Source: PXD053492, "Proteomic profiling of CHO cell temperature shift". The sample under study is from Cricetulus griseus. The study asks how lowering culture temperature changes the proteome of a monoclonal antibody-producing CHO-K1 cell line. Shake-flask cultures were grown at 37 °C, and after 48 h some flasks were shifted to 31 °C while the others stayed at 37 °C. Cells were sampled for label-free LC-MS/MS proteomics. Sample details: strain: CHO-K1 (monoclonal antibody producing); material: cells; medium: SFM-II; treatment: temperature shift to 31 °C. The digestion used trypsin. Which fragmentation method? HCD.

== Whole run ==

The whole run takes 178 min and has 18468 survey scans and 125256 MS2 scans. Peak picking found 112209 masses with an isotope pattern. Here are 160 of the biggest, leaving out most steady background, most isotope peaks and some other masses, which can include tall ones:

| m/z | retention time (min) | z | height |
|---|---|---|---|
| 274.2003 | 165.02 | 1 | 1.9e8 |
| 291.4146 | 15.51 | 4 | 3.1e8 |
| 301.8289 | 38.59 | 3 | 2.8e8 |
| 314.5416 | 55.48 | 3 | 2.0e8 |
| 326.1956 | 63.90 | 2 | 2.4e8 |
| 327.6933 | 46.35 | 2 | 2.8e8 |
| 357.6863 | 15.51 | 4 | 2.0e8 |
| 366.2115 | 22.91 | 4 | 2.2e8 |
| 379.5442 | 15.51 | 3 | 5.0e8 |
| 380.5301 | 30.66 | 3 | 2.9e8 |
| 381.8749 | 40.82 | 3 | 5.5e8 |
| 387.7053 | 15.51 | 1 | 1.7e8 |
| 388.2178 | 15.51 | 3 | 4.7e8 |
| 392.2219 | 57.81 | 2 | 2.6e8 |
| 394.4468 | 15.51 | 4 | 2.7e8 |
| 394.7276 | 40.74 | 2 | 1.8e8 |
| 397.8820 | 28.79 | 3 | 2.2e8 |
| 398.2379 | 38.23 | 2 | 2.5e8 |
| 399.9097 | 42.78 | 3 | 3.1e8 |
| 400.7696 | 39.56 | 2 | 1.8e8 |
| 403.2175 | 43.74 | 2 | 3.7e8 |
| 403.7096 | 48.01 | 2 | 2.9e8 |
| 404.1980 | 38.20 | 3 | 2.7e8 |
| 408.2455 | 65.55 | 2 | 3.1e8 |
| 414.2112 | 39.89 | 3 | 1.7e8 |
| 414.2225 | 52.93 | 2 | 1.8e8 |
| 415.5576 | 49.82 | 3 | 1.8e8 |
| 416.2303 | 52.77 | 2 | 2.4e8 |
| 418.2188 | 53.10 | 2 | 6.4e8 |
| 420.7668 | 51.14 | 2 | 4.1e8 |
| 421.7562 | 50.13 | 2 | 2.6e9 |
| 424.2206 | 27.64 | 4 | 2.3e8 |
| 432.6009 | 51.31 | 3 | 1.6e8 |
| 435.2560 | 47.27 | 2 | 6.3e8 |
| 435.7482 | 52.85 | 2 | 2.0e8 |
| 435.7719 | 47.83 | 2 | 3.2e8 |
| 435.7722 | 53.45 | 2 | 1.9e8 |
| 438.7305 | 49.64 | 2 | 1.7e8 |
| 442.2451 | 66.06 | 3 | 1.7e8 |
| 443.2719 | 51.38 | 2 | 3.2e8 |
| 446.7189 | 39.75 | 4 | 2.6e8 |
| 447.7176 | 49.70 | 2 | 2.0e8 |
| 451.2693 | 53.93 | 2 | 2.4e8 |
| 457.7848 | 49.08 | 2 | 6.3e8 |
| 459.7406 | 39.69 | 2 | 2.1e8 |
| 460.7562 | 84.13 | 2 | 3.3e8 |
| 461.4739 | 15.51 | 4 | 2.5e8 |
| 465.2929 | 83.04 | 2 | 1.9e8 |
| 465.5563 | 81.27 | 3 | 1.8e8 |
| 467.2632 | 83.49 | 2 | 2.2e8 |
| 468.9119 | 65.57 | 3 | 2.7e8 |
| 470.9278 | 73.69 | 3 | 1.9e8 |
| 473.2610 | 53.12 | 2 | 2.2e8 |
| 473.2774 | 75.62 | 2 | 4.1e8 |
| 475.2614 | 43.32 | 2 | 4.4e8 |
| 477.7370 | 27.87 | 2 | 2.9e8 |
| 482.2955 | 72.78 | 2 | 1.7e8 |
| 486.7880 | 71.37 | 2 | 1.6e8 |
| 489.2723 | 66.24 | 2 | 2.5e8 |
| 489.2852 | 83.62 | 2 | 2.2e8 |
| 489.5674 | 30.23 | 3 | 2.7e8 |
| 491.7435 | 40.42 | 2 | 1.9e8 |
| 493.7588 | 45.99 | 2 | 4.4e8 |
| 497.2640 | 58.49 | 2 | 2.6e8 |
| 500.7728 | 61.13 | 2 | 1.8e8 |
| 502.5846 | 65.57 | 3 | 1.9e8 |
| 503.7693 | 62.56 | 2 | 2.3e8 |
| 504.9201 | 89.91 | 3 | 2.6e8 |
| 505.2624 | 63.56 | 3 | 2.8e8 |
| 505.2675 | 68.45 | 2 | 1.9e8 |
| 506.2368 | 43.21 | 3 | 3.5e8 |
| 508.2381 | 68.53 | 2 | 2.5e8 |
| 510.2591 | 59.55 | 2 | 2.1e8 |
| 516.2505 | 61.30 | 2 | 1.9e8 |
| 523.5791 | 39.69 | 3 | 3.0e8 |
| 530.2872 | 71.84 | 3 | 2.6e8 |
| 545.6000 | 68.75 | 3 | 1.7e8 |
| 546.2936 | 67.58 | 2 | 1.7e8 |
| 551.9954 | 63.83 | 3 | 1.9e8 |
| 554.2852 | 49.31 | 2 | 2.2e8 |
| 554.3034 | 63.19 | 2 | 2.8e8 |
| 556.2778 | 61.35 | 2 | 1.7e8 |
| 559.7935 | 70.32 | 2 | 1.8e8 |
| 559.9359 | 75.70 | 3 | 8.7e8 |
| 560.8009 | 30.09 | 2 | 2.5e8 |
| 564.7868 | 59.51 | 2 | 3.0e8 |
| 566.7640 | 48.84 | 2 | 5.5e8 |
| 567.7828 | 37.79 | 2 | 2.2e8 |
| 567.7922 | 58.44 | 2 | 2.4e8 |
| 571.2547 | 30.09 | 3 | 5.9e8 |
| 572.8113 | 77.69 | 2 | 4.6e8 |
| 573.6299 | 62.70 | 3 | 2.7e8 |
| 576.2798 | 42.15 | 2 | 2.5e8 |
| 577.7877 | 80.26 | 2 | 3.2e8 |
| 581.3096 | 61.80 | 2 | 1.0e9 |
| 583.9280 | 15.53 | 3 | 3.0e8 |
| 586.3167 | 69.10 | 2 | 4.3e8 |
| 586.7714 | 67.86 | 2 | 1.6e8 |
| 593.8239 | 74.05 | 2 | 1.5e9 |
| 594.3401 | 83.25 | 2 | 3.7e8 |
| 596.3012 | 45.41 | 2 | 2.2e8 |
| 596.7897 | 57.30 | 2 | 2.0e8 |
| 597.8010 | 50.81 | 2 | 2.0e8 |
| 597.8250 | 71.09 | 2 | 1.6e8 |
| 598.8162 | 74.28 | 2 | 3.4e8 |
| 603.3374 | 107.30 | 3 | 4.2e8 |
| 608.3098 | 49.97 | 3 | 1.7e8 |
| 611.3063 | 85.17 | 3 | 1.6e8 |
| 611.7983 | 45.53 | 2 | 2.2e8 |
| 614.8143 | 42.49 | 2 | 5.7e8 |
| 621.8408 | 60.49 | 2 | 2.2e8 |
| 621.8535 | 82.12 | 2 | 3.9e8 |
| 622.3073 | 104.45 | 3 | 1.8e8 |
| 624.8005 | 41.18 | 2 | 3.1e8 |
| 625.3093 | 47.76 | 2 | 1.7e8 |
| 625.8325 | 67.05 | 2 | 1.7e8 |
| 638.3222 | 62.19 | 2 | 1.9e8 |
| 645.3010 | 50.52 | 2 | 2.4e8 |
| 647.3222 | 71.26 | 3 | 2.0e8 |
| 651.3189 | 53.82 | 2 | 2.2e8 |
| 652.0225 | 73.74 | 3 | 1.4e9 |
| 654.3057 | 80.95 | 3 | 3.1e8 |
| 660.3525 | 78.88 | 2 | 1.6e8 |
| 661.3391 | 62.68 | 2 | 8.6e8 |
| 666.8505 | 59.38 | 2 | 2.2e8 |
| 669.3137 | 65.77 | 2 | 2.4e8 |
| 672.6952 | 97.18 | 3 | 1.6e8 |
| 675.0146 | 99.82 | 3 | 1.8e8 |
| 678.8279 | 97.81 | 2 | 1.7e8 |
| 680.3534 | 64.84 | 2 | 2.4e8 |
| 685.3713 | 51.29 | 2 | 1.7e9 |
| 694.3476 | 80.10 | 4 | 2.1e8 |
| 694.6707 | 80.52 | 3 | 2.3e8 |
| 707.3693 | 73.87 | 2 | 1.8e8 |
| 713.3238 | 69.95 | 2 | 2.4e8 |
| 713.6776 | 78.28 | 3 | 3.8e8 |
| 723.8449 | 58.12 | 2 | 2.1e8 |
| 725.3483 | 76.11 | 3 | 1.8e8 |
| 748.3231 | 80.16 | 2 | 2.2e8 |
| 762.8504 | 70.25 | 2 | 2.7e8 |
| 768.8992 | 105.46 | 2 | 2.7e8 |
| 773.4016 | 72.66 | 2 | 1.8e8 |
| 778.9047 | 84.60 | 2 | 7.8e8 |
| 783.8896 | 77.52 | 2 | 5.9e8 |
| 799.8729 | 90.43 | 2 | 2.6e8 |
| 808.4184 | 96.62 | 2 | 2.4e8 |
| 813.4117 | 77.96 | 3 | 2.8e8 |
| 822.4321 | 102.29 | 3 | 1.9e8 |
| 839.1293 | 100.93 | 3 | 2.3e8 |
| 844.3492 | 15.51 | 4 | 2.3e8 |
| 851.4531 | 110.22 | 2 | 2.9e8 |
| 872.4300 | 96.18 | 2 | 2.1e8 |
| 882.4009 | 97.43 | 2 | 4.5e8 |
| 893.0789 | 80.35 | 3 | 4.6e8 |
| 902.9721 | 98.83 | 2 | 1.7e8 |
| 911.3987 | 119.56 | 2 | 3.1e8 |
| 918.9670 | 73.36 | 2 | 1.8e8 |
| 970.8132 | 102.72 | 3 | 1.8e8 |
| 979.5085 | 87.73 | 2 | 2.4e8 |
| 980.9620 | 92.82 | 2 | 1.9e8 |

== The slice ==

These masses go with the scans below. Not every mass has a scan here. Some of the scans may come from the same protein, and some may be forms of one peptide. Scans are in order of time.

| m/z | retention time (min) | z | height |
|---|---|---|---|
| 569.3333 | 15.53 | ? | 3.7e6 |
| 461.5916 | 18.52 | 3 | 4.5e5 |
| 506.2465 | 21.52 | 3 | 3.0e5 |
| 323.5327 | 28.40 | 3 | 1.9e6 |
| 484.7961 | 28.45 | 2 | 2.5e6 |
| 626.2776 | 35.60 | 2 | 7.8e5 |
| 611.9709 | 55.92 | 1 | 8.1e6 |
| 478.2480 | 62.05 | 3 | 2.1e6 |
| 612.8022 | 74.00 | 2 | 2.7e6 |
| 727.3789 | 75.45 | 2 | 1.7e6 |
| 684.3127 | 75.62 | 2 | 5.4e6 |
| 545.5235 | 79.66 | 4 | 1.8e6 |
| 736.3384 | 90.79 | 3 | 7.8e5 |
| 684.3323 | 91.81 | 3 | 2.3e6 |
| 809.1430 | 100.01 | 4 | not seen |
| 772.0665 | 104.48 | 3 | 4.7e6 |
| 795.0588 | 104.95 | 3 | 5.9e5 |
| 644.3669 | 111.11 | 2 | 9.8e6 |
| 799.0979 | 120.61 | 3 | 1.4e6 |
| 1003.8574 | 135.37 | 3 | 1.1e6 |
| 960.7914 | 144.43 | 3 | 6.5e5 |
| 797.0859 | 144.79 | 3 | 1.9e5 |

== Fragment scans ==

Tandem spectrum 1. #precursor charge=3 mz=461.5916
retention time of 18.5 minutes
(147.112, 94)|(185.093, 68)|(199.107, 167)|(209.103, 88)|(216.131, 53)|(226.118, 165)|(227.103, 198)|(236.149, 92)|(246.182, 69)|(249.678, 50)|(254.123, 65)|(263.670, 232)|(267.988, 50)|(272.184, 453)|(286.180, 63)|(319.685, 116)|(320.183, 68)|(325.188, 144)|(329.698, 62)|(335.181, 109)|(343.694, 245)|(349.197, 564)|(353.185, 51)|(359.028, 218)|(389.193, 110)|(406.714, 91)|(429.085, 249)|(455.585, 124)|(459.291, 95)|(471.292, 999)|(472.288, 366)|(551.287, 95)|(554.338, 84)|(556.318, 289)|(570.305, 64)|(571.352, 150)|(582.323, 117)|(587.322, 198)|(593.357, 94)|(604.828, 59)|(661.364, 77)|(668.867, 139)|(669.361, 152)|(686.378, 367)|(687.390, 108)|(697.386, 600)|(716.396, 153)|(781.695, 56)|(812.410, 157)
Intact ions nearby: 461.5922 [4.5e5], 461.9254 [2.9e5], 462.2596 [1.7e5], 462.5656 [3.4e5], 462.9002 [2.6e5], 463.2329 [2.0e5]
Shortlist:
#1 KKGSAVDPEPQVK (confidence 0.99)
From: Heterochromatin protein 1-binding protein 3 (Hp1bp3, G3I486)
Fragment annotation:
m/z 147.112: y1
m/z 199.107: PE-CO internal
m/z 226.118: PQ internal
m/z 227.103: PE internal
m/z 236.149: y4 2+
m/z 246.182: y2
m/z 286.180: b6 2+
m/z 325.188: PQV internal
m/z 335.181: b7-NH3 2+
m/z 343.694: b7 2+
m/z 349.197: y6 2+
m/z 406.714: y7 2+
m/z 455.585: precursor-H2O 3+
m/z 471.292: y4
m/z 472.288: b5
m/z 571.352: b6
m/z 582.323: y5-H2O
m/z 669.361: b7-NH3
m/z 686.378: b7
m/z 697.386: y6
m/z 812.410: y7

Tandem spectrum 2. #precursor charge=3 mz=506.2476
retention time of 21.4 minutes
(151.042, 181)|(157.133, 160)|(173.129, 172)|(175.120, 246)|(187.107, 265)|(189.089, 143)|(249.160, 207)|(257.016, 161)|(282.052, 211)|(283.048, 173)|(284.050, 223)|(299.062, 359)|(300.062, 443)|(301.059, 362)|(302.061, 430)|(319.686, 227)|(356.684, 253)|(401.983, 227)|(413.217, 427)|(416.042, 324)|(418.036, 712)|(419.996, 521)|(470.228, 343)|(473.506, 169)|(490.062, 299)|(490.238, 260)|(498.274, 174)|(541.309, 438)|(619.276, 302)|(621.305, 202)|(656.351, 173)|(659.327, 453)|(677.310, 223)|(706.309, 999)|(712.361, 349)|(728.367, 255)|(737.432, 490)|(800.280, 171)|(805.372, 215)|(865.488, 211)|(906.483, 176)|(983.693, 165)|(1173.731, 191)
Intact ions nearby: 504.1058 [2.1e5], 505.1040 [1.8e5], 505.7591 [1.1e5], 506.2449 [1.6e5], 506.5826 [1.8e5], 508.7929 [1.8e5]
Shortlist:
#1 NKPASVDVSENNSR (confidence 0.90)
From: Deoxynucleotidyltransferase terminal-interacting protein 2 (Dnttip2, G3IG95)
Fragment annotation:
m/z 175.120: y1
m/z 356.684: b7 2+
m/z 490.238: y4
m/z 498.274: b5
m/z 619.276: y5
m/z 706.309: y6
m/z 712.361: b7
m/z 805.372: y7

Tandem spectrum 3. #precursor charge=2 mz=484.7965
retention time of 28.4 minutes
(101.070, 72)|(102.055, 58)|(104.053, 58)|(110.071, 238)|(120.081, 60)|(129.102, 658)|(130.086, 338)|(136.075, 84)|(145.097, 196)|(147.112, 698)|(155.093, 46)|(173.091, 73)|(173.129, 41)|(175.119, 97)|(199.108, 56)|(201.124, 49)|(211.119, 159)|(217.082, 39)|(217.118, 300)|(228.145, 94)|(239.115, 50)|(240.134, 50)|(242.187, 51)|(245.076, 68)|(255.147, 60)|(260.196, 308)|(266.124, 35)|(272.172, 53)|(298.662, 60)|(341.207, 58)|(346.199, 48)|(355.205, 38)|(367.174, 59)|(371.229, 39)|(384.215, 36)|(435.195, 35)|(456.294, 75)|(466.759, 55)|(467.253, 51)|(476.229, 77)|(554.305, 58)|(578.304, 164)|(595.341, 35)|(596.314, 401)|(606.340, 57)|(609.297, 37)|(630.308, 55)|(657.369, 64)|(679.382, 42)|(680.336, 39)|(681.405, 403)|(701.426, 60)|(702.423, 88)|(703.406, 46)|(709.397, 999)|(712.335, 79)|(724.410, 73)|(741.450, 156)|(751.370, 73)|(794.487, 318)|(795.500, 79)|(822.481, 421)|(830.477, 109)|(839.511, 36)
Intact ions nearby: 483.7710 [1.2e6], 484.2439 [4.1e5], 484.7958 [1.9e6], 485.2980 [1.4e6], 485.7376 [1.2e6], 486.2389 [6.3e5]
Shortlist:
#1 ARPSPSIIK (confidence 0.95)
From: Heterochromatin protein 1-binding protein 3 (Hp1bp3, G3I486)
Fragment annotation:
m/z 129.102: y1-H2O
m/z 130.086: y1-NH3
m/z 147.112: y1
m/z 173.129: SI-CO internal
m/z 201.124: SI internal
m/z 211.119: b2-NH3
m/z 228.145: b2
m/z 242.187: y2-H2O
m/z 255.147: b5 2+
m/z 260.196: y2
m/z 298.662: b6 2+
m/z 346.199: b7-H2O 2+
m/z 355.205: b7 2+
m/z 371.229: y7 2+
m/z 578.304: b6-H2O
m/z 595.341: PSPSII internal
m/z 596.314: b6
m/z 681.405: a7
m/z 709.397: b7
m/z 741.450: y7
m/z 794.487: a8
m/z 822.481: b8

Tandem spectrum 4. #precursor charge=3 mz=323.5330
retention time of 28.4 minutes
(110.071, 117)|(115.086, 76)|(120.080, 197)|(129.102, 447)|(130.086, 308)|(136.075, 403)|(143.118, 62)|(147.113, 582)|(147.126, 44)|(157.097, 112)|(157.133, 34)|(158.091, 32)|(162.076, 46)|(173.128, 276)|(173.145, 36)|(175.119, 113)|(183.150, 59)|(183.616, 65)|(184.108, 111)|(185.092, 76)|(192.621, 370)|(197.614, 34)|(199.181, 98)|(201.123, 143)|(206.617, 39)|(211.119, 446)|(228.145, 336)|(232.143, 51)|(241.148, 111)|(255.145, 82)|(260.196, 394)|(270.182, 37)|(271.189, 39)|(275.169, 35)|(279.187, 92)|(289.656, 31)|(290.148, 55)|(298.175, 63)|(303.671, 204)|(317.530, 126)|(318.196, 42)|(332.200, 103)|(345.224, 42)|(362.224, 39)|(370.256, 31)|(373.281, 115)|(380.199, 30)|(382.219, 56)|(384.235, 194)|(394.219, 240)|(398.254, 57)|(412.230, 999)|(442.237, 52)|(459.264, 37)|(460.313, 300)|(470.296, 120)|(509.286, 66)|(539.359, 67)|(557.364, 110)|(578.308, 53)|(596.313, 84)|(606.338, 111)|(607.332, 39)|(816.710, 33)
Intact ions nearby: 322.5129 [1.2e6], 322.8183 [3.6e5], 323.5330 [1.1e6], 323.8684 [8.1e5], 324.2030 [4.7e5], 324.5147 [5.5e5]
The same neutral mass as scan 3, at another charge and at about the same time. Recurring here: scan 3's b2, b5 2+, b6, y1 and y2.
Shortlist:
#1 ARPSPSIIK (confidence 0.99)
From: Heterochromatin protein 1-binding protein 3 (Hp1bp3, G3I486)
Fragment annotation:
m/z 129.102: y1-H2O
m/z 130.086: y1-NH3
m/z 147.113: y1
m/z 157.097: PS-CO internal
m/z 173.128: SI-CO internal
m/z 185.092: PS internal
m/z 197.614: b4-H2O 2+
m/z 201.123: SI internal
m/z 206.617: b4 2+
m/z 211.119: b2-NH3
m/z 228.145: b2
m/z 255.145: b5 2+
m/z 260.196: y2
m/z 270.182: y5-H2O 2+
m/z 279.187: y5 2+
m/z 289.656: b6-H2O 2+
m/z 290.148: b6-NH3 2+
m/z 298.175: PSI internal
m/z 317.530: precursor-H2O 3+
m/z 362.224: y7-H2O 2+
m/z 373.281: y3
m/z 384.235: a4
m/z 394.219: b4-H2O
m/z 412.230: b4
m/z 460.313: y4
m/z 509.286: b5
m/z 539.359: y5-H2O
m/z 557.364: y5
m/z 578.308: b6-H2O
m/z 596.313: b6

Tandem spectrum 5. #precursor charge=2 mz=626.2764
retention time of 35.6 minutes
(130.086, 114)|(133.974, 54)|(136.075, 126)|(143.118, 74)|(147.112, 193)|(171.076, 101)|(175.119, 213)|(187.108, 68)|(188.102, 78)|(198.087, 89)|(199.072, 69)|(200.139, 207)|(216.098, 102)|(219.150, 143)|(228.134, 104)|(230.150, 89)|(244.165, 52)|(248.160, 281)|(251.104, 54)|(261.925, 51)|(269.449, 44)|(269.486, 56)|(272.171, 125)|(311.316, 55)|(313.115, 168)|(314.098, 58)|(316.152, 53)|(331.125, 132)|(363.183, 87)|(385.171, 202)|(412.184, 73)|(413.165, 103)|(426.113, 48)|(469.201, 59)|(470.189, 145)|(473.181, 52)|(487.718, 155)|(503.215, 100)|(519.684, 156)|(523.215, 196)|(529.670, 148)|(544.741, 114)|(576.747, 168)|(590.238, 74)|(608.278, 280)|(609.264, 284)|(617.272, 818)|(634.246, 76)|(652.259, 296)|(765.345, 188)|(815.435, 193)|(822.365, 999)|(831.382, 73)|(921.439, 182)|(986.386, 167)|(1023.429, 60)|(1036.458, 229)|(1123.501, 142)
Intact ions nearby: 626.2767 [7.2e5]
Shortlist:
#1 QSDVGLEC[Carbamidomethyl]DTK (confidence 0.99)
From: Deoxynucleotidyltransferase terminal-interacting protein 2 (Dnttip2, G3IG95)
Fragment annotation:
m/z 130.086: y1-NH3
m/z 147.112: y1
m/z 188.102: a2
m/z 198.087: b2-H2O
m/z 199.072: b2-NH3
m/z 216.098: b2
m/z 230.150: y2-H2O
m/z 248.160: y2
m/z 313.115: b3-H2O
m/z 314.098: b3-NH3
m/z 331.125: b3
m/z 363.183: y3
m/z 412.184: b4-H2O
m/z 413.165: b4-NH3
m/z 469.201: b5-H2O
m/z 470.189: b5-NH3
m/z 523.215: y4
m/z 617.272: precursor-H2O 2+
m/z 634.246: y5-H2O
m/z 652.259: y5
m/z 765.345: y6
m/z 822.365: y7
m/z 921.439: y8
m/z 986.386: b9-H2O
m/z 1036.458: y9
m/z 1123.501: y10

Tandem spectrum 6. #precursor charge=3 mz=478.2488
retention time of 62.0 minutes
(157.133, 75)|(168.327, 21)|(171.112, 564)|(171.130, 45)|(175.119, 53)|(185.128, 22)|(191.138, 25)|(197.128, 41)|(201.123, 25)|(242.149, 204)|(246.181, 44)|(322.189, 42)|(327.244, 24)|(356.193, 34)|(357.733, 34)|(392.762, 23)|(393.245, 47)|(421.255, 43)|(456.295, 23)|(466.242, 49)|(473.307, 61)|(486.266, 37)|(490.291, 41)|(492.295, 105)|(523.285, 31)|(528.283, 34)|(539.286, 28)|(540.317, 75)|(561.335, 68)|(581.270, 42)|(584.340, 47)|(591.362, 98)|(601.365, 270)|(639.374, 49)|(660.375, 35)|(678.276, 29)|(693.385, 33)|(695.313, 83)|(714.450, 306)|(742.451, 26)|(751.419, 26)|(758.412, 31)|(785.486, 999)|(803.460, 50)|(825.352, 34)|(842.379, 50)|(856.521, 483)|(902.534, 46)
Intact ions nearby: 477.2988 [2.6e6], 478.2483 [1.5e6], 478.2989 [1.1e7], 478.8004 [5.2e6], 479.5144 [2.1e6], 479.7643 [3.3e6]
Shortlist:
#1 AHLVAVFNDYQR (confidence 0.90)
From: Annexin (Anxa11, G3HHA9)
Fragment annotation:
m/z 175.119: y1
m/z 322.189: b3
m/z 421.255: b4
m/z 466.242: y3
m/z 492.295: b5
m/z 581.270: y4
m/z 591.362: b6
m/z 678.276: y5-NH3
m/z 695.313: y5
m/z 825.352: y6-NH3
m/z 842.379: y6
Another precursor seems to contribute: VAALQNLVK, 2+, precursor 478.30. Ions: b2 171.112, b3 242.149, y2 246.181, y4 473.307, y5 601.365, y6 714.450, y7 785.486, y8 856.521

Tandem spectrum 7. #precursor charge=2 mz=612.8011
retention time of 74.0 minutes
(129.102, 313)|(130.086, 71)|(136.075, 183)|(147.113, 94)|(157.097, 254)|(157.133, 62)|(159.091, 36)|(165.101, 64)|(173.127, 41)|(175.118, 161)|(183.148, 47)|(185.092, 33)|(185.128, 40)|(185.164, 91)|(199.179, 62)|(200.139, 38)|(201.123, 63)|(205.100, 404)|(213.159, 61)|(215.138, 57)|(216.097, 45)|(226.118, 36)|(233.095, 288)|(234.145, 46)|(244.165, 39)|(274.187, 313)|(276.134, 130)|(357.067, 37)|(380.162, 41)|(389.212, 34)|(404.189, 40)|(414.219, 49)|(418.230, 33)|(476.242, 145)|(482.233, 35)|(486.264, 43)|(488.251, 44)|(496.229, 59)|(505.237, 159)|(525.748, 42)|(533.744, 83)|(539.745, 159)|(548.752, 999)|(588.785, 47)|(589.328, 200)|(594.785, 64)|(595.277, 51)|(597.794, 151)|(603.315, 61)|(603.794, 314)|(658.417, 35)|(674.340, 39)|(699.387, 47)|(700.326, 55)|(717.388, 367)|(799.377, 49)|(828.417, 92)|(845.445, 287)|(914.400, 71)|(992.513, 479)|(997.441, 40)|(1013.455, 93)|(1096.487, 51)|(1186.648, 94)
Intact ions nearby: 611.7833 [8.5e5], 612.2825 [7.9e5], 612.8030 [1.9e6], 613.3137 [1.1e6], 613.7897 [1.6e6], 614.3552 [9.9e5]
Shortlist:
#1 TMFQQLSDVR (confidence 0.99)
From: DNA polymerase alpha subunit B (Pola2, G3IIW2)
Fragment annotation:
m/z 173.127: LS-CO internal
m/z 175.118: y1
m/z 201.123: LS internal
m/z 205.100: a2
m/z 233.095: b2
m/z 274.187: y2
m/z 276.134: FQ internal
m/z 380.162: b3
m/z 389.212: y3
m/z 404.189: FQQ internal
m/z 414.219: y7-H2O 2+
m/z 476.242: y4
m/z 488.251: y8-NH3 2+
m/z 589.328: y5
m/z 603.794: precursor-H2O 2+
m/z 717.388: y6
m/z 828.417: y7-NH3
m/z 845.445: y7
m/z 992.513: y8

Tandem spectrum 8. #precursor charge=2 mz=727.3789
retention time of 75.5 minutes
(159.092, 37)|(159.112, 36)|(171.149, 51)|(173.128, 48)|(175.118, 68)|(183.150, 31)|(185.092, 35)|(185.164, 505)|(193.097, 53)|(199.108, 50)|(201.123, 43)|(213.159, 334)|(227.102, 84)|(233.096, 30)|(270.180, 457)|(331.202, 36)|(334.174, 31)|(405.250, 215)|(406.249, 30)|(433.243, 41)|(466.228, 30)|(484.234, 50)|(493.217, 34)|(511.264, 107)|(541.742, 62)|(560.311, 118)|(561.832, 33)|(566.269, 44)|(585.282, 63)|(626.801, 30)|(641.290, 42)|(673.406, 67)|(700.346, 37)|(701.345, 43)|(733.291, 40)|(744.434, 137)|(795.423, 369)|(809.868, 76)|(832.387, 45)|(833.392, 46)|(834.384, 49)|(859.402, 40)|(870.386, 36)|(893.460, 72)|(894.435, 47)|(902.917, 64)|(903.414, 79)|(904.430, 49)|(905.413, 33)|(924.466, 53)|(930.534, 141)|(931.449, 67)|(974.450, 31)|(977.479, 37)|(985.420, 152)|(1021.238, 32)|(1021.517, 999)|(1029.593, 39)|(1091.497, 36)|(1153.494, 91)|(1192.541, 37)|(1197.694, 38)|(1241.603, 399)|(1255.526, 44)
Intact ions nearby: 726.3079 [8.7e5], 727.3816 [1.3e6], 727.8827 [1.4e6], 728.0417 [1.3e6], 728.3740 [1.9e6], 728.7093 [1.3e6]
Shortlist:
#1 VIGYPEPLTSSYK (confidence 0.99)
From: DNA polymerase alpha subunit B (Pola2, G3IIW2)
Fragment annotation:
m/z 185.164: a2
m/z 199.108: PE-CO internal
m/z 213.159: b2
m/z 227.102: PE internal
m/z 270.180: b3
m/z 334.174: IGY internal
m/z 405.250: a4
m/z 433.243: b4
m/z 466.228: y4-H2O
m/z 484.234: y4
m/z 511.264: y9 2+
m/z 585.282: y5
m/z 795.423: y7
m/z 924.466: y8
m/z 1021.517: y9
m/z 1241.603: y11

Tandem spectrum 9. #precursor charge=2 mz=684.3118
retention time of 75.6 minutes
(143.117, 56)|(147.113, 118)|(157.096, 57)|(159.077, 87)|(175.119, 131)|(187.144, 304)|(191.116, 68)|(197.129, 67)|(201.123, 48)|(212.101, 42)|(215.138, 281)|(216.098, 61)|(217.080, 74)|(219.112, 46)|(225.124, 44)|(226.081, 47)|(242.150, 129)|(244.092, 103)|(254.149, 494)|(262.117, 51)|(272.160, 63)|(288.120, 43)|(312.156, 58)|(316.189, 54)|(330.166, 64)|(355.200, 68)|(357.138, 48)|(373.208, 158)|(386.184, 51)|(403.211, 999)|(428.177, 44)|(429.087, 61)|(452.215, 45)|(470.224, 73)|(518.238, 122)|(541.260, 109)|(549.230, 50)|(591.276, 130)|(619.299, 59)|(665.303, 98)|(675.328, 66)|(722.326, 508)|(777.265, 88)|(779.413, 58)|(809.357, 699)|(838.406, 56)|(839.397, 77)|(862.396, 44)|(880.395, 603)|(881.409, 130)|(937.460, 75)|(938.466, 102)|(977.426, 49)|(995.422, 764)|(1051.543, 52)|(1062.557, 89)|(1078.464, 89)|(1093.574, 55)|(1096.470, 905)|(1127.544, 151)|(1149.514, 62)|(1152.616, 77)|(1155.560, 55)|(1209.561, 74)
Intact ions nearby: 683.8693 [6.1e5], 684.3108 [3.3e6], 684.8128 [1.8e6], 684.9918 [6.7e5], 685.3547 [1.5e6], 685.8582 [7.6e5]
Shortlist:
#1 GTITDASGFDPMR (confidence 0.99)
From: Annexin (Anxa11, G3HHA9)
Fragment annotation:
m/z 159.077: b2
m/z 175.119: y1
m/z 187.144: TI-CO internal
m/z 197.129: TI-H2O internal
m/z 215.138: TI internal
m/z 216.098: ASG internal
m/z 217.080: TD internal
m/z 254.149: b3-H2O
m/z 272.160: b3
m/z 288.120: TDA internal
m/z 312.156: ITD-H2O internal
m/z 330.166: ITD internal
m/z 355.200: b4-H2O
m/z 373.208: b4
m/z 386.184: y3-NH3
m/z 403.211: y3
m/z 470.224: b5-H2O
m/z 518.238: y4
m/z 541.260: b6-H2O
m/z 665.303: y5
m/z 722.326: y6
m/z 809.357: y7
m/z 880.395: y8
m/z 995.422: y9
m/z 1078.464: y10-H2O
m/z 1096.470: y10
m/z 1209.561: y11

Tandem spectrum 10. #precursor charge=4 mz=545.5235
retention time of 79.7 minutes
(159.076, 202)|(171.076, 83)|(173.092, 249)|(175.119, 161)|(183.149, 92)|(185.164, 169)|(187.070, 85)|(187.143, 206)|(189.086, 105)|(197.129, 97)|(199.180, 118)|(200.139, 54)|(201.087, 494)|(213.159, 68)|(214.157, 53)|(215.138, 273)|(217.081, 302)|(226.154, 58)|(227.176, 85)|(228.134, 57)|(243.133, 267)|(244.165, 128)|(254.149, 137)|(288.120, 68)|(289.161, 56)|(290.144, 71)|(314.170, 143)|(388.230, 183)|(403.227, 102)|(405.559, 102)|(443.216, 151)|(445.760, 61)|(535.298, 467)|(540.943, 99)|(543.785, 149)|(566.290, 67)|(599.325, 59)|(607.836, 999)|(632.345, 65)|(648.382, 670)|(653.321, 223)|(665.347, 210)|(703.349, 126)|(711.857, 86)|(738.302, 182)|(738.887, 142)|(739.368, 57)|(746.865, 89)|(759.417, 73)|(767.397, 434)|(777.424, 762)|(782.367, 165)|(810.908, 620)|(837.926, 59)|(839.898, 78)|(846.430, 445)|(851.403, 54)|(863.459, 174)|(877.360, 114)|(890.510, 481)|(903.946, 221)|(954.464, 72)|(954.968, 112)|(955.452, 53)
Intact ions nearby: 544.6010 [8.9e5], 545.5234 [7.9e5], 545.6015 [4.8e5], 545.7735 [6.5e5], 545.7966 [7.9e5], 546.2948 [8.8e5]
Shortlist:
#1 GTITDASGFDPMRDAEVLRK (confidence 0.90)
From: Annexin (Anxa11, G3HHA9)
Fragment annotation:
m/z 159.076: b2
m/z 200.139: y3-NH3 2+
m/z 244.165: a3
m/z 254.149: b3-H2O
m/z 288.120: TDA internal
m/z 405.559: y10 3+
m/z 540.943: y14 3+
m/z 599.325: y10-NH3 2+
m/z 607.836: y10 2+
m/z 665.347: y11 2+
m/z 738.887: y12 2+
m/z 767.397: y13 2+
m/z 810.908: y14 2+
m/z 837.926: y15-NH3 2+
m/z 846.430: y15 2+
m/z 903.946: y16 2+
m/z 954.464: y17 2+
m/z 954.968: y17 2+ iso1
Another precursor seems to contribute: AEIELFVNR, 2+, precursor 545.80. Ions: y1 175.119, b2 201.087, y2 289.161, b3 314.170, y3 388.230, b4 443.216, y4 535.298, y5 648.382, y6 777.424, y7 890.510

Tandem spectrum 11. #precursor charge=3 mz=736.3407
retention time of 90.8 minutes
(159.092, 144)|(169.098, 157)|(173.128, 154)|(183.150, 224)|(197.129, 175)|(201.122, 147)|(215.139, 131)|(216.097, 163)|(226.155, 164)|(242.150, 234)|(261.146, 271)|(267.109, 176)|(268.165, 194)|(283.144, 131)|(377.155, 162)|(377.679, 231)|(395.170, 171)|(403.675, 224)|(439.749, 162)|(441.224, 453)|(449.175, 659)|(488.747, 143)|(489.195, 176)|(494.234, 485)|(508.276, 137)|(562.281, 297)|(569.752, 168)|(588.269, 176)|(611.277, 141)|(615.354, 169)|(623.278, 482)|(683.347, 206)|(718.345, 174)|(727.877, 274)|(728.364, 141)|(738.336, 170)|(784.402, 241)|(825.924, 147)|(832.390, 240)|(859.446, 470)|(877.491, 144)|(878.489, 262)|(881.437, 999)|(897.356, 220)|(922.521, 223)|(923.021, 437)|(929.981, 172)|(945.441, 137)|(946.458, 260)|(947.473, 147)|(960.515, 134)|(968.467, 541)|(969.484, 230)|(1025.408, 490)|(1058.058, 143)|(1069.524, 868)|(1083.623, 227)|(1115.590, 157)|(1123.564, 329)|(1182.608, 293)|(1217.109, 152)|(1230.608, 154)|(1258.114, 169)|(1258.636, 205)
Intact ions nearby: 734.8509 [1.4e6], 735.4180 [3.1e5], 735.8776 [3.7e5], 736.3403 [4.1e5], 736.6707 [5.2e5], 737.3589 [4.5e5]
Shortlist:
#1 HEQVENC[Carbamidomethyl]QLTSPFEDVFK (confidence 0.99)
From: DNA polymerase alpha subunit B (Pola2, G3IIW2)
Fragment annotation:
m/z 197.129: y3 2+
m/z 215.139: LT internal
m/z 242.150: QL internal
m/z 267.109: b2
m/z 377.155: b3-H2O
m/z 395.170: b3
m/z 441.224: y7 2+
m/z 449.175: b7 2+
m/z 489.195: PFED internal
m/z 494.234: b4
m/z 508.276: y4
m/z 569.752: b9 2+
m/z 588.269: PFEDV internal
m/z 611.277: b10-H2O 2+
m/z 623.278: b5
m/z 784.402: y6
m/z 881.437: y7
m/z 897.356: b7
m/z 968.467: y8
m/z 1025.408: b8
m/z 1069.524: y9
m/z 1182.608: y10

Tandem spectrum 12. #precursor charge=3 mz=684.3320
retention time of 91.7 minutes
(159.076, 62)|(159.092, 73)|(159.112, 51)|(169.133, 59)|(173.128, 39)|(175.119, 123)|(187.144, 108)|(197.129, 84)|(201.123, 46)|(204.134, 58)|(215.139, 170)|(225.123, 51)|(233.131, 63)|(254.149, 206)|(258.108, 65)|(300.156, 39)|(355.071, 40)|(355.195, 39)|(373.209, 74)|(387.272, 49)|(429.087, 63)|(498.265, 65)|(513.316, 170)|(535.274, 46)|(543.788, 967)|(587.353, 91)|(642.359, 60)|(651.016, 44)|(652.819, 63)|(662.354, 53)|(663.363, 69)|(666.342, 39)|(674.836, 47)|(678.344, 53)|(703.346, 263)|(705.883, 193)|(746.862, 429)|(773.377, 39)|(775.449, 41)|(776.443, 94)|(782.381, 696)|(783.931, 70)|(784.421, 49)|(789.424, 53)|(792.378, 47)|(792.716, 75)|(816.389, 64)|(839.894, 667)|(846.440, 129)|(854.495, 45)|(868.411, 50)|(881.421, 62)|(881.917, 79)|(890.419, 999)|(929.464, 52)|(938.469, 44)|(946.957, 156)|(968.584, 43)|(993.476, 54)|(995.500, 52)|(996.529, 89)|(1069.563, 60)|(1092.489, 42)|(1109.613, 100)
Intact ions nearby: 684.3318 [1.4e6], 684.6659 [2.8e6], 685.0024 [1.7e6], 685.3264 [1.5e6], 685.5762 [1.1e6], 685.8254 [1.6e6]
Compared with scan 10, this peptide measures about 128.09 Da lighter. The peaks in common include scan 10's b2. Moved by the same mass, divided by the ion's charge: scan 10's y10 2+ to 543.788 (y9 2+ here), y12 2+ to 674.836 (y11 2+ here), y13 2+ to 703.346 (y12 2+ here), y14 2+ to 746.862 (y13 2+ here), y15 2+ to 782.381 (y14 2+ here).
Shortlist:
#1 GTITDASGFDPMRDAEVLR (confidence 0.99)
From: Annexin (Anxa11, G3HHA9)
Fragment annotation:
m/z 159.076: b2
m/z 175.119: y1
m/z 187.144: TI-CO internal
m/z 197.129: TI-H2O internal
m/z 215.139: TI internal
m/z 254.149: b3-H2O
m/z 300.156: AEV internal
m/z 355.195: b4-H2O
m/z 373.209: b4
m/z 387.272: y3
m/z 535.274: y9-NH3 2+
m/z 543.788: y9 2+
m/z 587.353: y5
m/z 674.836: y11 2+
m/z 703.346: y12 2+
m/z 746.862: y13 2+
m/z 773.377: y14-H2O 2+
m/z 782.381: y14 2+
m/z 839.894: y15 2+
m/z 881.421: y16-H2O 2+
m/z 881.917: y16-H2O 2+ iso1
m/z 890.419: y16 2+
m/z 946.957: y17 2+

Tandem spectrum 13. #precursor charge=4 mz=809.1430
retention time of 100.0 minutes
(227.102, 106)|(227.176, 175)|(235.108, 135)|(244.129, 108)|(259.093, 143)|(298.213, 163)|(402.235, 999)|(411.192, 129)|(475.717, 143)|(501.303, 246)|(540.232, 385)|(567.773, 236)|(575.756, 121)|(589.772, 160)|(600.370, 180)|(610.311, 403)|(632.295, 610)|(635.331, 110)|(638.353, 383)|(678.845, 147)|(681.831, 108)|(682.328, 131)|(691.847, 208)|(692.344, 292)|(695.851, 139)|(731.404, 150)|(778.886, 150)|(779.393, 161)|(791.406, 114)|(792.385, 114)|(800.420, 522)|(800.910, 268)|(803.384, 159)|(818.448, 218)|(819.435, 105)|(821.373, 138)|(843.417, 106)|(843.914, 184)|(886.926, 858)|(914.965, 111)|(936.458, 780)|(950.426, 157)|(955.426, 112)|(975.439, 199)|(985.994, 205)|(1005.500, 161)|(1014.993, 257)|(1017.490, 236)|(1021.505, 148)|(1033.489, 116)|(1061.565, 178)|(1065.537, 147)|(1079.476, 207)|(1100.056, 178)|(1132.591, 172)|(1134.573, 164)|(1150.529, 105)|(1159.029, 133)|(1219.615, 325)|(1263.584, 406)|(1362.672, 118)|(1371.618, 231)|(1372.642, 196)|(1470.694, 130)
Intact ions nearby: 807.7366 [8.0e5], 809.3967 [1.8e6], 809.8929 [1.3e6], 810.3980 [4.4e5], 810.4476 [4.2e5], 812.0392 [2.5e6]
Shortlist:
#1 IAPQHESLEEEVVSEAESHASGVSMVVPSAK (confidence 0.99)
From: Deoxynucleotidyltransferase terminal-interacting protein 2 (Dnttip2, G3IG95)
Fragment annotation:
m/z 244.129: SGV internal
m/z 259.093: EE internal
m/z 402.235: y4
m/z 501.303: y5
m/z 567.773: b10 2+
m/z 600.370: y6
m/z 632.295: b11 2+
m/z 635.331: y13 2+
m/z 678.845: y14 2+
m/z 681.831: b12 2+
m/z 682.328: b12 2+ iso1
m/z 731.404: y7
m/z 778.886: y16 2+
m/z 779.393: y16 2+ iso1
m/z 800.420: y8-H2O
m/z 818.448: y8
m/z 843.417: y17 2+
m/z 843.914: y17 2+ iso1
m/z 886.926: y18 2+
m/z 936.458: y19 2+
m/z 985.994: y20 2+
m/z 1005.500: b9
m/z 1061.565: y11
m/z 1132.591: y12
m/z 1150.529: b22-NH3 2+
m/z 1159.029: b22 2+
m/z 1263.584: b11

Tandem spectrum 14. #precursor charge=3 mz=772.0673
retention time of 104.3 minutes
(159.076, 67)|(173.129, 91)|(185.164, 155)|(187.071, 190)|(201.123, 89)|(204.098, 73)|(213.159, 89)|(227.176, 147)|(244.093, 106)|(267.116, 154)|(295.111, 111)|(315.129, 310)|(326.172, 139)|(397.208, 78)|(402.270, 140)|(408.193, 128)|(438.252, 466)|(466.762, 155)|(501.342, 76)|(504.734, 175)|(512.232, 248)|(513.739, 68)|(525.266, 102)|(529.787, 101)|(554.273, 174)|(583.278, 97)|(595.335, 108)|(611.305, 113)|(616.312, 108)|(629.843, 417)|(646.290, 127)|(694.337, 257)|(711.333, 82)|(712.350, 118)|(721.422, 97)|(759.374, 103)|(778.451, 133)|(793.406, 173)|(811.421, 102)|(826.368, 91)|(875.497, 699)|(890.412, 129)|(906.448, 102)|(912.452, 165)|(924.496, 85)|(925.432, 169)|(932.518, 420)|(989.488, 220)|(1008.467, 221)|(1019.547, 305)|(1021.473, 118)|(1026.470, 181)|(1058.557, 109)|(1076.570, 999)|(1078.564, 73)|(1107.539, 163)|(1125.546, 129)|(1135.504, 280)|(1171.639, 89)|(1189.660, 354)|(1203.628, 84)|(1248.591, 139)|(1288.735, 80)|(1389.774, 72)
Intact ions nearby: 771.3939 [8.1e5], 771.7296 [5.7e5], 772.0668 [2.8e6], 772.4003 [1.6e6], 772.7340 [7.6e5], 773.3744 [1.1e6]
Shortlist: unassigned

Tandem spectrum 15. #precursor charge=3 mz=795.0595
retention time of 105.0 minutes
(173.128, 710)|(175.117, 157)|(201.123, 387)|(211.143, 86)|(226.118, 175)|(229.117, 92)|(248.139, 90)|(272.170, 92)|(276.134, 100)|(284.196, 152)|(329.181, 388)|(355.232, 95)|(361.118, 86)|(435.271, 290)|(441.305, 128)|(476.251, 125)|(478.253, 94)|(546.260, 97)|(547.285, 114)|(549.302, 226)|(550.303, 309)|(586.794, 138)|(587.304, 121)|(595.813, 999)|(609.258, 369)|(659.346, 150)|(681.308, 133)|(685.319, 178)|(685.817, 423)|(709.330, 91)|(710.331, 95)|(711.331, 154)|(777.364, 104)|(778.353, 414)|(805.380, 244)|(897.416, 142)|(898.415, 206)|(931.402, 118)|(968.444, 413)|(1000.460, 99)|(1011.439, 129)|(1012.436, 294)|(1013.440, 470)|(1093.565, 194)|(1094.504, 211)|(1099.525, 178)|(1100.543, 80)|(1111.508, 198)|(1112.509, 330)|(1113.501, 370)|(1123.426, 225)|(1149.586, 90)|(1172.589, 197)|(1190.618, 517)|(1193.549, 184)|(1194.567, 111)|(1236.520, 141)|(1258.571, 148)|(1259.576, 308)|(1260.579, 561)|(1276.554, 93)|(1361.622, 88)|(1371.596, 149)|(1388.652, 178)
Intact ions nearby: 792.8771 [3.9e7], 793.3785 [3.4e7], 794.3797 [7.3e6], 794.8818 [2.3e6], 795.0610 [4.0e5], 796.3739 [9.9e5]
Shortlist:
#1 DVQHEPVYPQPPFTFSELPR (confidence 0.90)
From: DNA polymerase alpha subunit B (Pola2, G3IIW2)
Fragment annotation:
m/z 175.117: y1
m/z 272.170: y2
m/z 547.285: y9 2+
m/z 587.304: y10-NH3 2+
m/z 595.813: y10 2+
m/z 609.258: b5
m/z 685.319: b12-H2O 2+
m/z 685.817: b12-NH3 2+
m/z 805.380: b7
m/z 968.444: b8
m/z 1093.565: y9
m/z 1172.589: y10-H2O
m/z 1190.618: y10
m/z 1193.549: b10

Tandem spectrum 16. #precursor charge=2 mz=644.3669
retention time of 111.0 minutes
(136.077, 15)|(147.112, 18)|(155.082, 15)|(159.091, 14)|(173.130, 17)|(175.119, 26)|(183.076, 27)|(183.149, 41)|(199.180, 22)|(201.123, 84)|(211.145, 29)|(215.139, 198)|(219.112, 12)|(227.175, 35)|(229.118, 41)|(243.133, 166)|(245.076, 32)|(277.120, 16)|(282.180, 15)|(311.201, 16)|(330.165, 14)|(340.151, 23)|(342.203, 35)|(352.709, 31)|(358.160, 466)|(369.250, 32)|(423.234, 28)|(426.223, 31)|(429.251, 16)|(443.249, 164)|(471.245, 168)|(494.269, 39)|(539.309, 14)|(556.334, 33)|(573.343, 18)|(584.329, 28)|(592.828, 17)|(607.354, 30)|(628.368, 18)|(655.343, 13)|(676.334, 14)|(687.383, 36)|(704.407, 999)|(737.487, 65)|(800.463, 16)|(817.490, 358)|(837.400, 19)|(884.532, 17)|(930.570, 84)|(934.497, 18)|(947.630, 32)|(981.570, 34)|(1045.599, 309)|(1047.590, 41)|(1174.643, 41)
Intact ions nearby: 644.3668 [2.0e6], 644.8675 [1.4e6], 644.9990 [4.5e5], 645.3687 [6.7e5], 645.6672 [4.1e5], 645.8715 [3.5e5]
Shortlist:
#1 LEDILPLAFTR (confidence 0.99)
From: Heterochromatin protein 1-binding protein 3 (Hp1bp3, G3I486)
Fragment annotation:
m/z 175.119: y1
m/z 183.149: LP-CO internal
m/z 199.180: IL-CO internal
m/z 201.123: DI-CO internal
m/z 211.145: LP internal
m/z 215.139: a2
m/z 219.112: AF internal
m/z 227.175: IL internal
m/z 229.118: DI internal
m/z 243.133: b2
m/z 245.076: ED internal
m/z 282.180: PLA internal
m/z 330.165: a3
m/z 340.151: b3-H2O
m/z 342.203: DIL internal
m/z 352.709: y6 2+
m/z 358.160: b3
m/z 423.234: y3
m/z 429.251: PLAF internal
m/z 443.249: a4
m/z 471.245: b4
m/z 494.269: y4
m/z 556.334: a5
m/z 584.329: b5
m/z 607.354: y5
m/z 687.383: y6-NH3
m/z 704.407: y6
m/z 800.463: y7-NH3
m/z 817.490: y7
m/z 930.570: y8
m/z 1045.599: y9
m/z 1174.643: y10

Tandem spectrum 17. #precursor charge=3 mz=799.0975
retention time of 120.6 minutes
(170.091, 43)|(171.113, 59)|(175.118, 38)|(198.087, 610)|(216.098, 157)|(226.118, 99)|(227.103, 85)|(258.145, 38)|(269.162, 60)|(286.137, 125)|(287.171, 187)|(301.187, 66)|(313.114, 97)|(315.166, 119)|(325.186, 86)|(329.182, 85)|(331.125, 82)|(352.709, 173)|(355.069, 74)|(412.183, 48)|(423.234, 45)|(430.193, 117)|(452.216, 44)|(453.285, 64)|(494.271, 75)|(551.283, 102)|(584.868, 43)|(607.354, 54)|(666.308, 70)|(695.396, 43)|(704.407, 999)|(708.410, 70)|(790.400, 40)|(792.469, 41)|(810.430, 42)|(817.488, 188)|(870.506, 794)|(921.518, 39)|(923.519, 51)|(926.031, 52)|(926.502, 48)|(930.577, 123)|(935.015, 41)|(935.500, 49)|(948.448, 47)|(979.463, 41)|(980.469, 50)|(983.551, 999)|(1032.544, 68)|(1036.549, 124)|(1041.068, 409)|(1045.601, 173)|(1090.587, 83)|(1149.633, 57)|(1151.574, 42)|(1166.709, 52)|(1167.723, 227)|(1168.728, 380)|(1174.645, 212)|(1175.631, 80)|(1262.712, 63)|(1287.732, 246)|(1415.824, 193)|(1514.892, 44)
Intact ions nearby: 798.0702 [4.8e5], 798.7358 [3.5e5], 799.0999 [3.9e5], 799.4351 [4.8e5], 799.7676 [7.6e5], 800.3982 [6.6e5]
Relative to scan 16, the neutral mass is about 1107.55 Da heavier. Recurring here: that scan's y4, y5, y6, y6 2+, y7, y8, y9 and y10.
Shortlist:
#1 GSAVDPEPQVKLEDILPLAFTR (confidence 0.99)
From: Heterochromatin protein 1-binding protein 3 (Hp1bp3, G3I486)
Fragment annotation:
m/z 171.113: AV internal
m/z 175.118: y1
m/z 198.087: b3-H2O
m/z 216.098: b3
m/z 226.118: PQ internal
m/z 227.103: PE internal
m/z 258.145: SAV internal
m/z 286.137: AVD internal
m/z 287.171: a4
m/z 315.166: b4
m/z 325.186: PQV internal
m/z 352.709: y6 2+
m/z 412.183: b5-H2O
m/z 423.234: y3
m/z 430.193: b5
m/z 452.216: PEPQ internal
m/z 494.271: y4
m/z 551.283: PEPQV internal
m/z 607.354: y5
m/z 704.407: y6
m/z 708.410: y12 2+
m/z 817.488: y7
m/z 870.506: y15 2+
m/z 926.031: y16-H2O 2+
m/z 930.577: y8
m/z 980.469: b10
m/z 983.551: y17 2+
m/z 1032.544: y18-NH3 2+
m/z 1041.068: y18 2+
m/z 1045.601: y9
m/z 1174.645: y10
m/z 1287.732: y11
m/z 1415.824: y12
m/z 1514.892: y13

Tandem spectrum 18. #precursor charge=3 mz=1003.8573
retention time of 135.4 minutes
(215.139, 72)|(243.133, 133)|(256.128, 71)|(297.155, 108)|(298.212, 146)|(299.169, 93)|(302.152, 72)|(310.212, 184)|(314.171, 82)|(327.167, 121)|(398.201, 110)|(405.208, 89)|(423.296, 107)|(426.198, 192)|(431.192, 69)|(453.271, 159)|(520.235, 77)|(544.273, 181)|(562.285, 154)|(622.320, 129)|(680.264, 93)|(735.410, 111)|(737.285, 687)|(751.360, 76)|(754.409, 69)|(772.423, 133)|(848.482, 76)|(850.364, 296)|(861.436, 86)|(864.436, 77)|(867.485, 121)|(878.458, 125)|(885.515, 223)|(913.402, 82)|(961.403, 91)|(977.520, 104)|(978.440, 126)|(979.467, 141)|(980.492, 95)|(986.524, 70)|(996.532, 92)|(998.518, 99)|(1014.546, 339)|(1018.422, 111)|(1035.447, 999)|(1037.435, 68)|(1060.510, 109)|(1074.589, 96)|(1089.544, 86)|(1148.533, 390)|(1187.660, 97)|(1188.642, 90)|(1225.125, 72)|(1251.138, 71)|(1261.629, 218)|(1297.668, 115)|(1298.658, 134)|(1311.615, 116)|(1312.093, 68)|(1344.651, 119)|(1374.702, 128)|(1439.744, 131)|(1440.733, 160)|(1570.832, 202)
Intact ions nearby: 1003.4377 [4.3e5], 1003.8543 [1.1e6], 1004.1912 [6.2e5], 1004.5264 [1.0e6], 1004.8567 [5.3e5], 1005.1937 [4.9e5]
Shortlist:
#1 IEAFTPLLEPAQEPVILLGQIGC[Carbamidomethyl]DSNGK (confidence 0.99)
From: DNA polymerase alpha subunit B (Pola2, G3IIW2)
Fragment annotation:
m/z 215.139: a2
m/z 243.133: b2
m/z 297.155: PAQ internal
m/z 299.169: LGQ internal
m/z 310.212: PVI internal
m/z 314.171: b3
m/z 405.208: y4
m/z 423.296: PVIL internal
m/z 426.198: EPAQ internal
m/z 453.271: PLLE internal
m/z 520.235: y5
m/z 544.273: b5-H2O
m/z 562.285: b5
m/z 622.320: PAQEPV internal
m/z 680.264: y6
m/z 737.285: y7
m/z 754.409: b7-H2O
m/z 772.423: b7
m/z 850.364: y8
m/z 867.485: b8-H2O
m/z 885.515: b8
m/z 961.403: y9-NH3
m/z 978.440: y9
m/z 996.532: b9-H2O
m/z 998.518: y19 2+
m/z 1014.546: b9
m/z 1018.422: y10-NH3
m/z 1035.447: y10
m/z 1148.533: y11
m/z 1261.629: y12
m/z 1374.702: y13
m/z 1439.744: b13
m/z 1570.832: y15

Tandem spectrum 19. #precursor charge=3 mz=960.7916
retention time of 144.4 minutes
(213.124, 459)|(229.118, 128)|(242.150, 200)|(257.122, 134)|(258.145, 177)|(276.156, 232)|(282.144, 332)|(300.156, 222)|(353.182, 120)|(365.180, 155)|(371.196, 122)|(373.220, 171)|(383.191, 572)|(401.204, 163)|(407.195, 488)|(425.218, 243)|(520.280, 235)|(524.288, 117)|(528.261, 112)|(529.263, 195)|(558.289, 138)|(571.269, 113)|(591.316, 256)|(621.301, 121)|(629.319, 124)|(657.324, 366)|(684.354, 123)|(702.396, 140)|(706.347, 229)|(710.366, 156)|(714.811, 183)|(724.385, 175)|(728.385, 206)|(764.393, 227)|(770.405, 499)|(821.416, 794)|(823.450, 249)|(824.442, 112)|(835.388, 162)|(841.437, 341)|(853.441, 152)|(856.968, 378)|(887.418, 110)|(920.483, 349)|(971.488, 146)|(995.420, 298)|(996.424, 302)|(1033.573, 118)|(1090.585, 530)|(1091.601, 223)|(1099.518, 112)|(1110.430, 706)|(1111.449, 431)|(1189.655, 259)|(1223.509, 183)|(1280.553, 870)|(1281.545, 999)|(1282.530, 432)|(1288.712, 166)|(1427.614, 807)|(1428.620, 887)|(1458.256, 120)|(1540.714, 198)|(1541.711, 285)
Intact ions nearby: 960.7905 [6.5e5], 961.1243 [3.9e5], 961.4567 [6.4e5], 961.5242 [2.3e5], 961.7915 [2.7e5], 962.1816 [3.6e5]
Shortlist:
#1 [Acetyl]-AVSTQQLAEELQIFGLDC[Carbamidomethyl]EDALMEK (confidence 0.99)
From: DNA polymerase alpha subunit B (Pola2, G3IIW2)
Fragment annotation:
m/z 213.124: b2
m/z 242.150: QL internal
m/z 257.122: QQ internal
m/z 258.145: y2-H2O
m/z 276.156: y2
m/z 282.144: b3-H2O
m/z 300.156: b3
m/z 353.182: ELQ-H2O internal
m/z 371.196: ELQ internal
m/z 383.191: b4-H2O
m/z 401.204: b4
m/z 407.195: y3
m/z 520.280: y4
m/z 529.263: b5
m/z 591.316: y5
m/z 657.324: b6
m/z 706.347: y6
m/z 770.405: b7
m/z 835.388: y7
m/z 841.437: b8
m/z 995.420: y8
m/z 996.424: y8 iso1
m/z 1099.518: b10
m/z 1110.430: y9
m/z 1223.509: y10
m/z 1280.553: y11
m/z 1281.545: y11 iso1
m/z 1427.614: y12
m/z 1428.620: y12 iso1
m/z 1540.714: y13
m/z 1541.711: y13 iso1
Another precursor seems to contribute: EVVEAVTIVETPPMVVVGIVGYVETPR, 3+, precursor 961.52. Ions: b2 229.118, y3 373.220, b7 728.385, y6 764.393, y7 821.416, y8 920.483, y9 1033.573, y10 1090.585, y11 1189.655

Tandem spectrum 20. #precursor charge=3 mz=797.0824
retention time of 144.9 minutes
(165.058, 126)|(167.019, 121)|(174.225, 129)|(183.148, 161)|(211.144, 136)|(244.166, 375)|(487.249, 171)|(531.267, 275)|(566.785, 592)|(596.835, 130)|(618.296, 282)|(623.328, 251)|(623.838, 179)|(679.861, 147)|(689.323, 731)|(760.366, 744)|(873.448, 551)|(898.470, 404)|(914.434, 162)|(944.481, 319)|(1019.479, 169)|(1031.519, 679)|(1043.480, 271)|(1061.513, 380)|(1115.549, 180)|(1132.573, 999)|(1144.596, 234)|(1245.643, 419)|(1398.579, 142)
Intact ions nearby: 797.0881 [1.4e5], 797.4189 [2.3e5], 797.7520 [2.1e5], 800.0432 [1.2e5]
Shortlist:
#1 PLLGGSLMEYAILSAIAAMNEPK (confidence 0.99)
From: Heterochromatin protein 1-binding protein 3 (Hp1bp3, G3I486)
Fragment annotation:
m/z 183.148: a2
m/z 211.144: b2
m/z 244.166: y2
m/z 487.249: y4
m/z 618.296: y5
m/z 689.323: y6
m/z 760.366: y7
m/z 873.448: y8
m/z 898.470: b9
m/z 944.481: y9
m/z 1031.519: y10
m/z 1061.513: b10
m/z 1132.573: b11
m/z 1144.596: y11
m/z 1245.643: b12

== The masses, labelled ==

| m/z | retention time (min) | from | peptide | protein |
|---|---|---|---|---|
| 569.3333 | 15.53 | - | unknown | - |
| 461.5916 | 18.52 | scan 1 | KKGSAVDPEPQVK | Hp1bp3 |
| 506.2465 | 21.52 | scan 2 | NKPASVDVSENNSR | Dnttip2 |
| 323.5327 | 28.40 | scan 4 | ARPSPSIIK | Hp1bp3 |
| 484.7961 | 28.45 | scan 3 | ARPSPSIIK | Hp1bp3 |
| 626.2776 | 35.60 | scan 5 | QSDVGLEC[Carbamidomethyl]DTK | Dnttip2 |
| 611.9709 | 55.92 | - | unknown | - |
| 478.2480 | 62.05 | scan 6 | AHLVAVFNDYQR | Anxa11 |
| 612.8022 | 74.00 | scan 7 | TMFQQLSDVR | Pola2 |
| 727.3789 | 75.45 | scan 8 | VIGYPEPLTSSYK | Pola2 |
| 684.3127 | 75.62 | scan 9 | GTITDASGFDPMR | Anxa11 |
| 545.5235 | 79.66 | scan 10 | GTITDASGFDPMRDAEVLRK | Anxa11 |
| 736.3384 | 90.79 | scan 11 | HEQVENC[Carbamidomethyl]QLTSPFEDVFK | Pola2 |
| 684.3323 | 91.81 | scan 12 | GTITDASGFDPMRDAEVLR | Anxa11 |
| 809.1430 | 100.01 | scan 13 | IAPQHESLEEEVVSEAESHASGVSMVVPSAK | Dnttip2 |
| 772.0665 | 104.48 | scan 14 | unknown | - |
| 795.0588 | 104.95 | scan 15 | DVQHEPVYPQPPFTFSELPR | Pola2 |
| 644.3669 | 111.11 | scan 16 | LEDILPLAFTR | Hp1bp3 |
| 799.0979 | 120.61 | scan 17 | GSAVDPEPQVKLEDILPLAFTR | Hp1bp3 |
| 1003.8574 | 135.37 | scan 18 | IEAFTPLLEPAQEPVILLGQIGC[Carbamidomethyl]DSNGK | Pola2 |
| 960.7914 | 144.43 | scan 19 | [Acetyl]-AVSTQQLAEELQIFGLDC[Carbamidomethyl]EDALMEK | Pola2 |
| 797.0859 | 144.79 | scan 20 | PLLGGSLMEYAILSAIAAMNEPK | Hp1bp3 |

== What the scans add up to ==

- Scans 1, 3, 4, 16, 17 and 20: 5 peptides of Heterochromatin protein 1-binding protein 3 (Hp1bp3, G3I486). These scans cover residues 245-268, 334-356 and 517-525 of its 561 residues.
- Scans 2, 5 and 13: 3 peptides of Deoxynucleotidyltransferase terminal-interacting protein 2 (Dnttip2, G3IG95). These scans cover residues 124-154 and 404-428 of its 758 residues.
- Scans 6, 9, 10 and 12: 4 peptides of Annexin (Anxa11, G3HHA9). These scans cover residues 190-209 and 387-398 of its 503 residues.
- Scans 7, 8, 11, 15, 18 and 19: 6 peptides of DNA polymerase alpha subunit B (Pola2, G3IIW2). These scans cover residues 2-26, 195-217, 237-264, 386-403 and 428-447 of its 600 residues.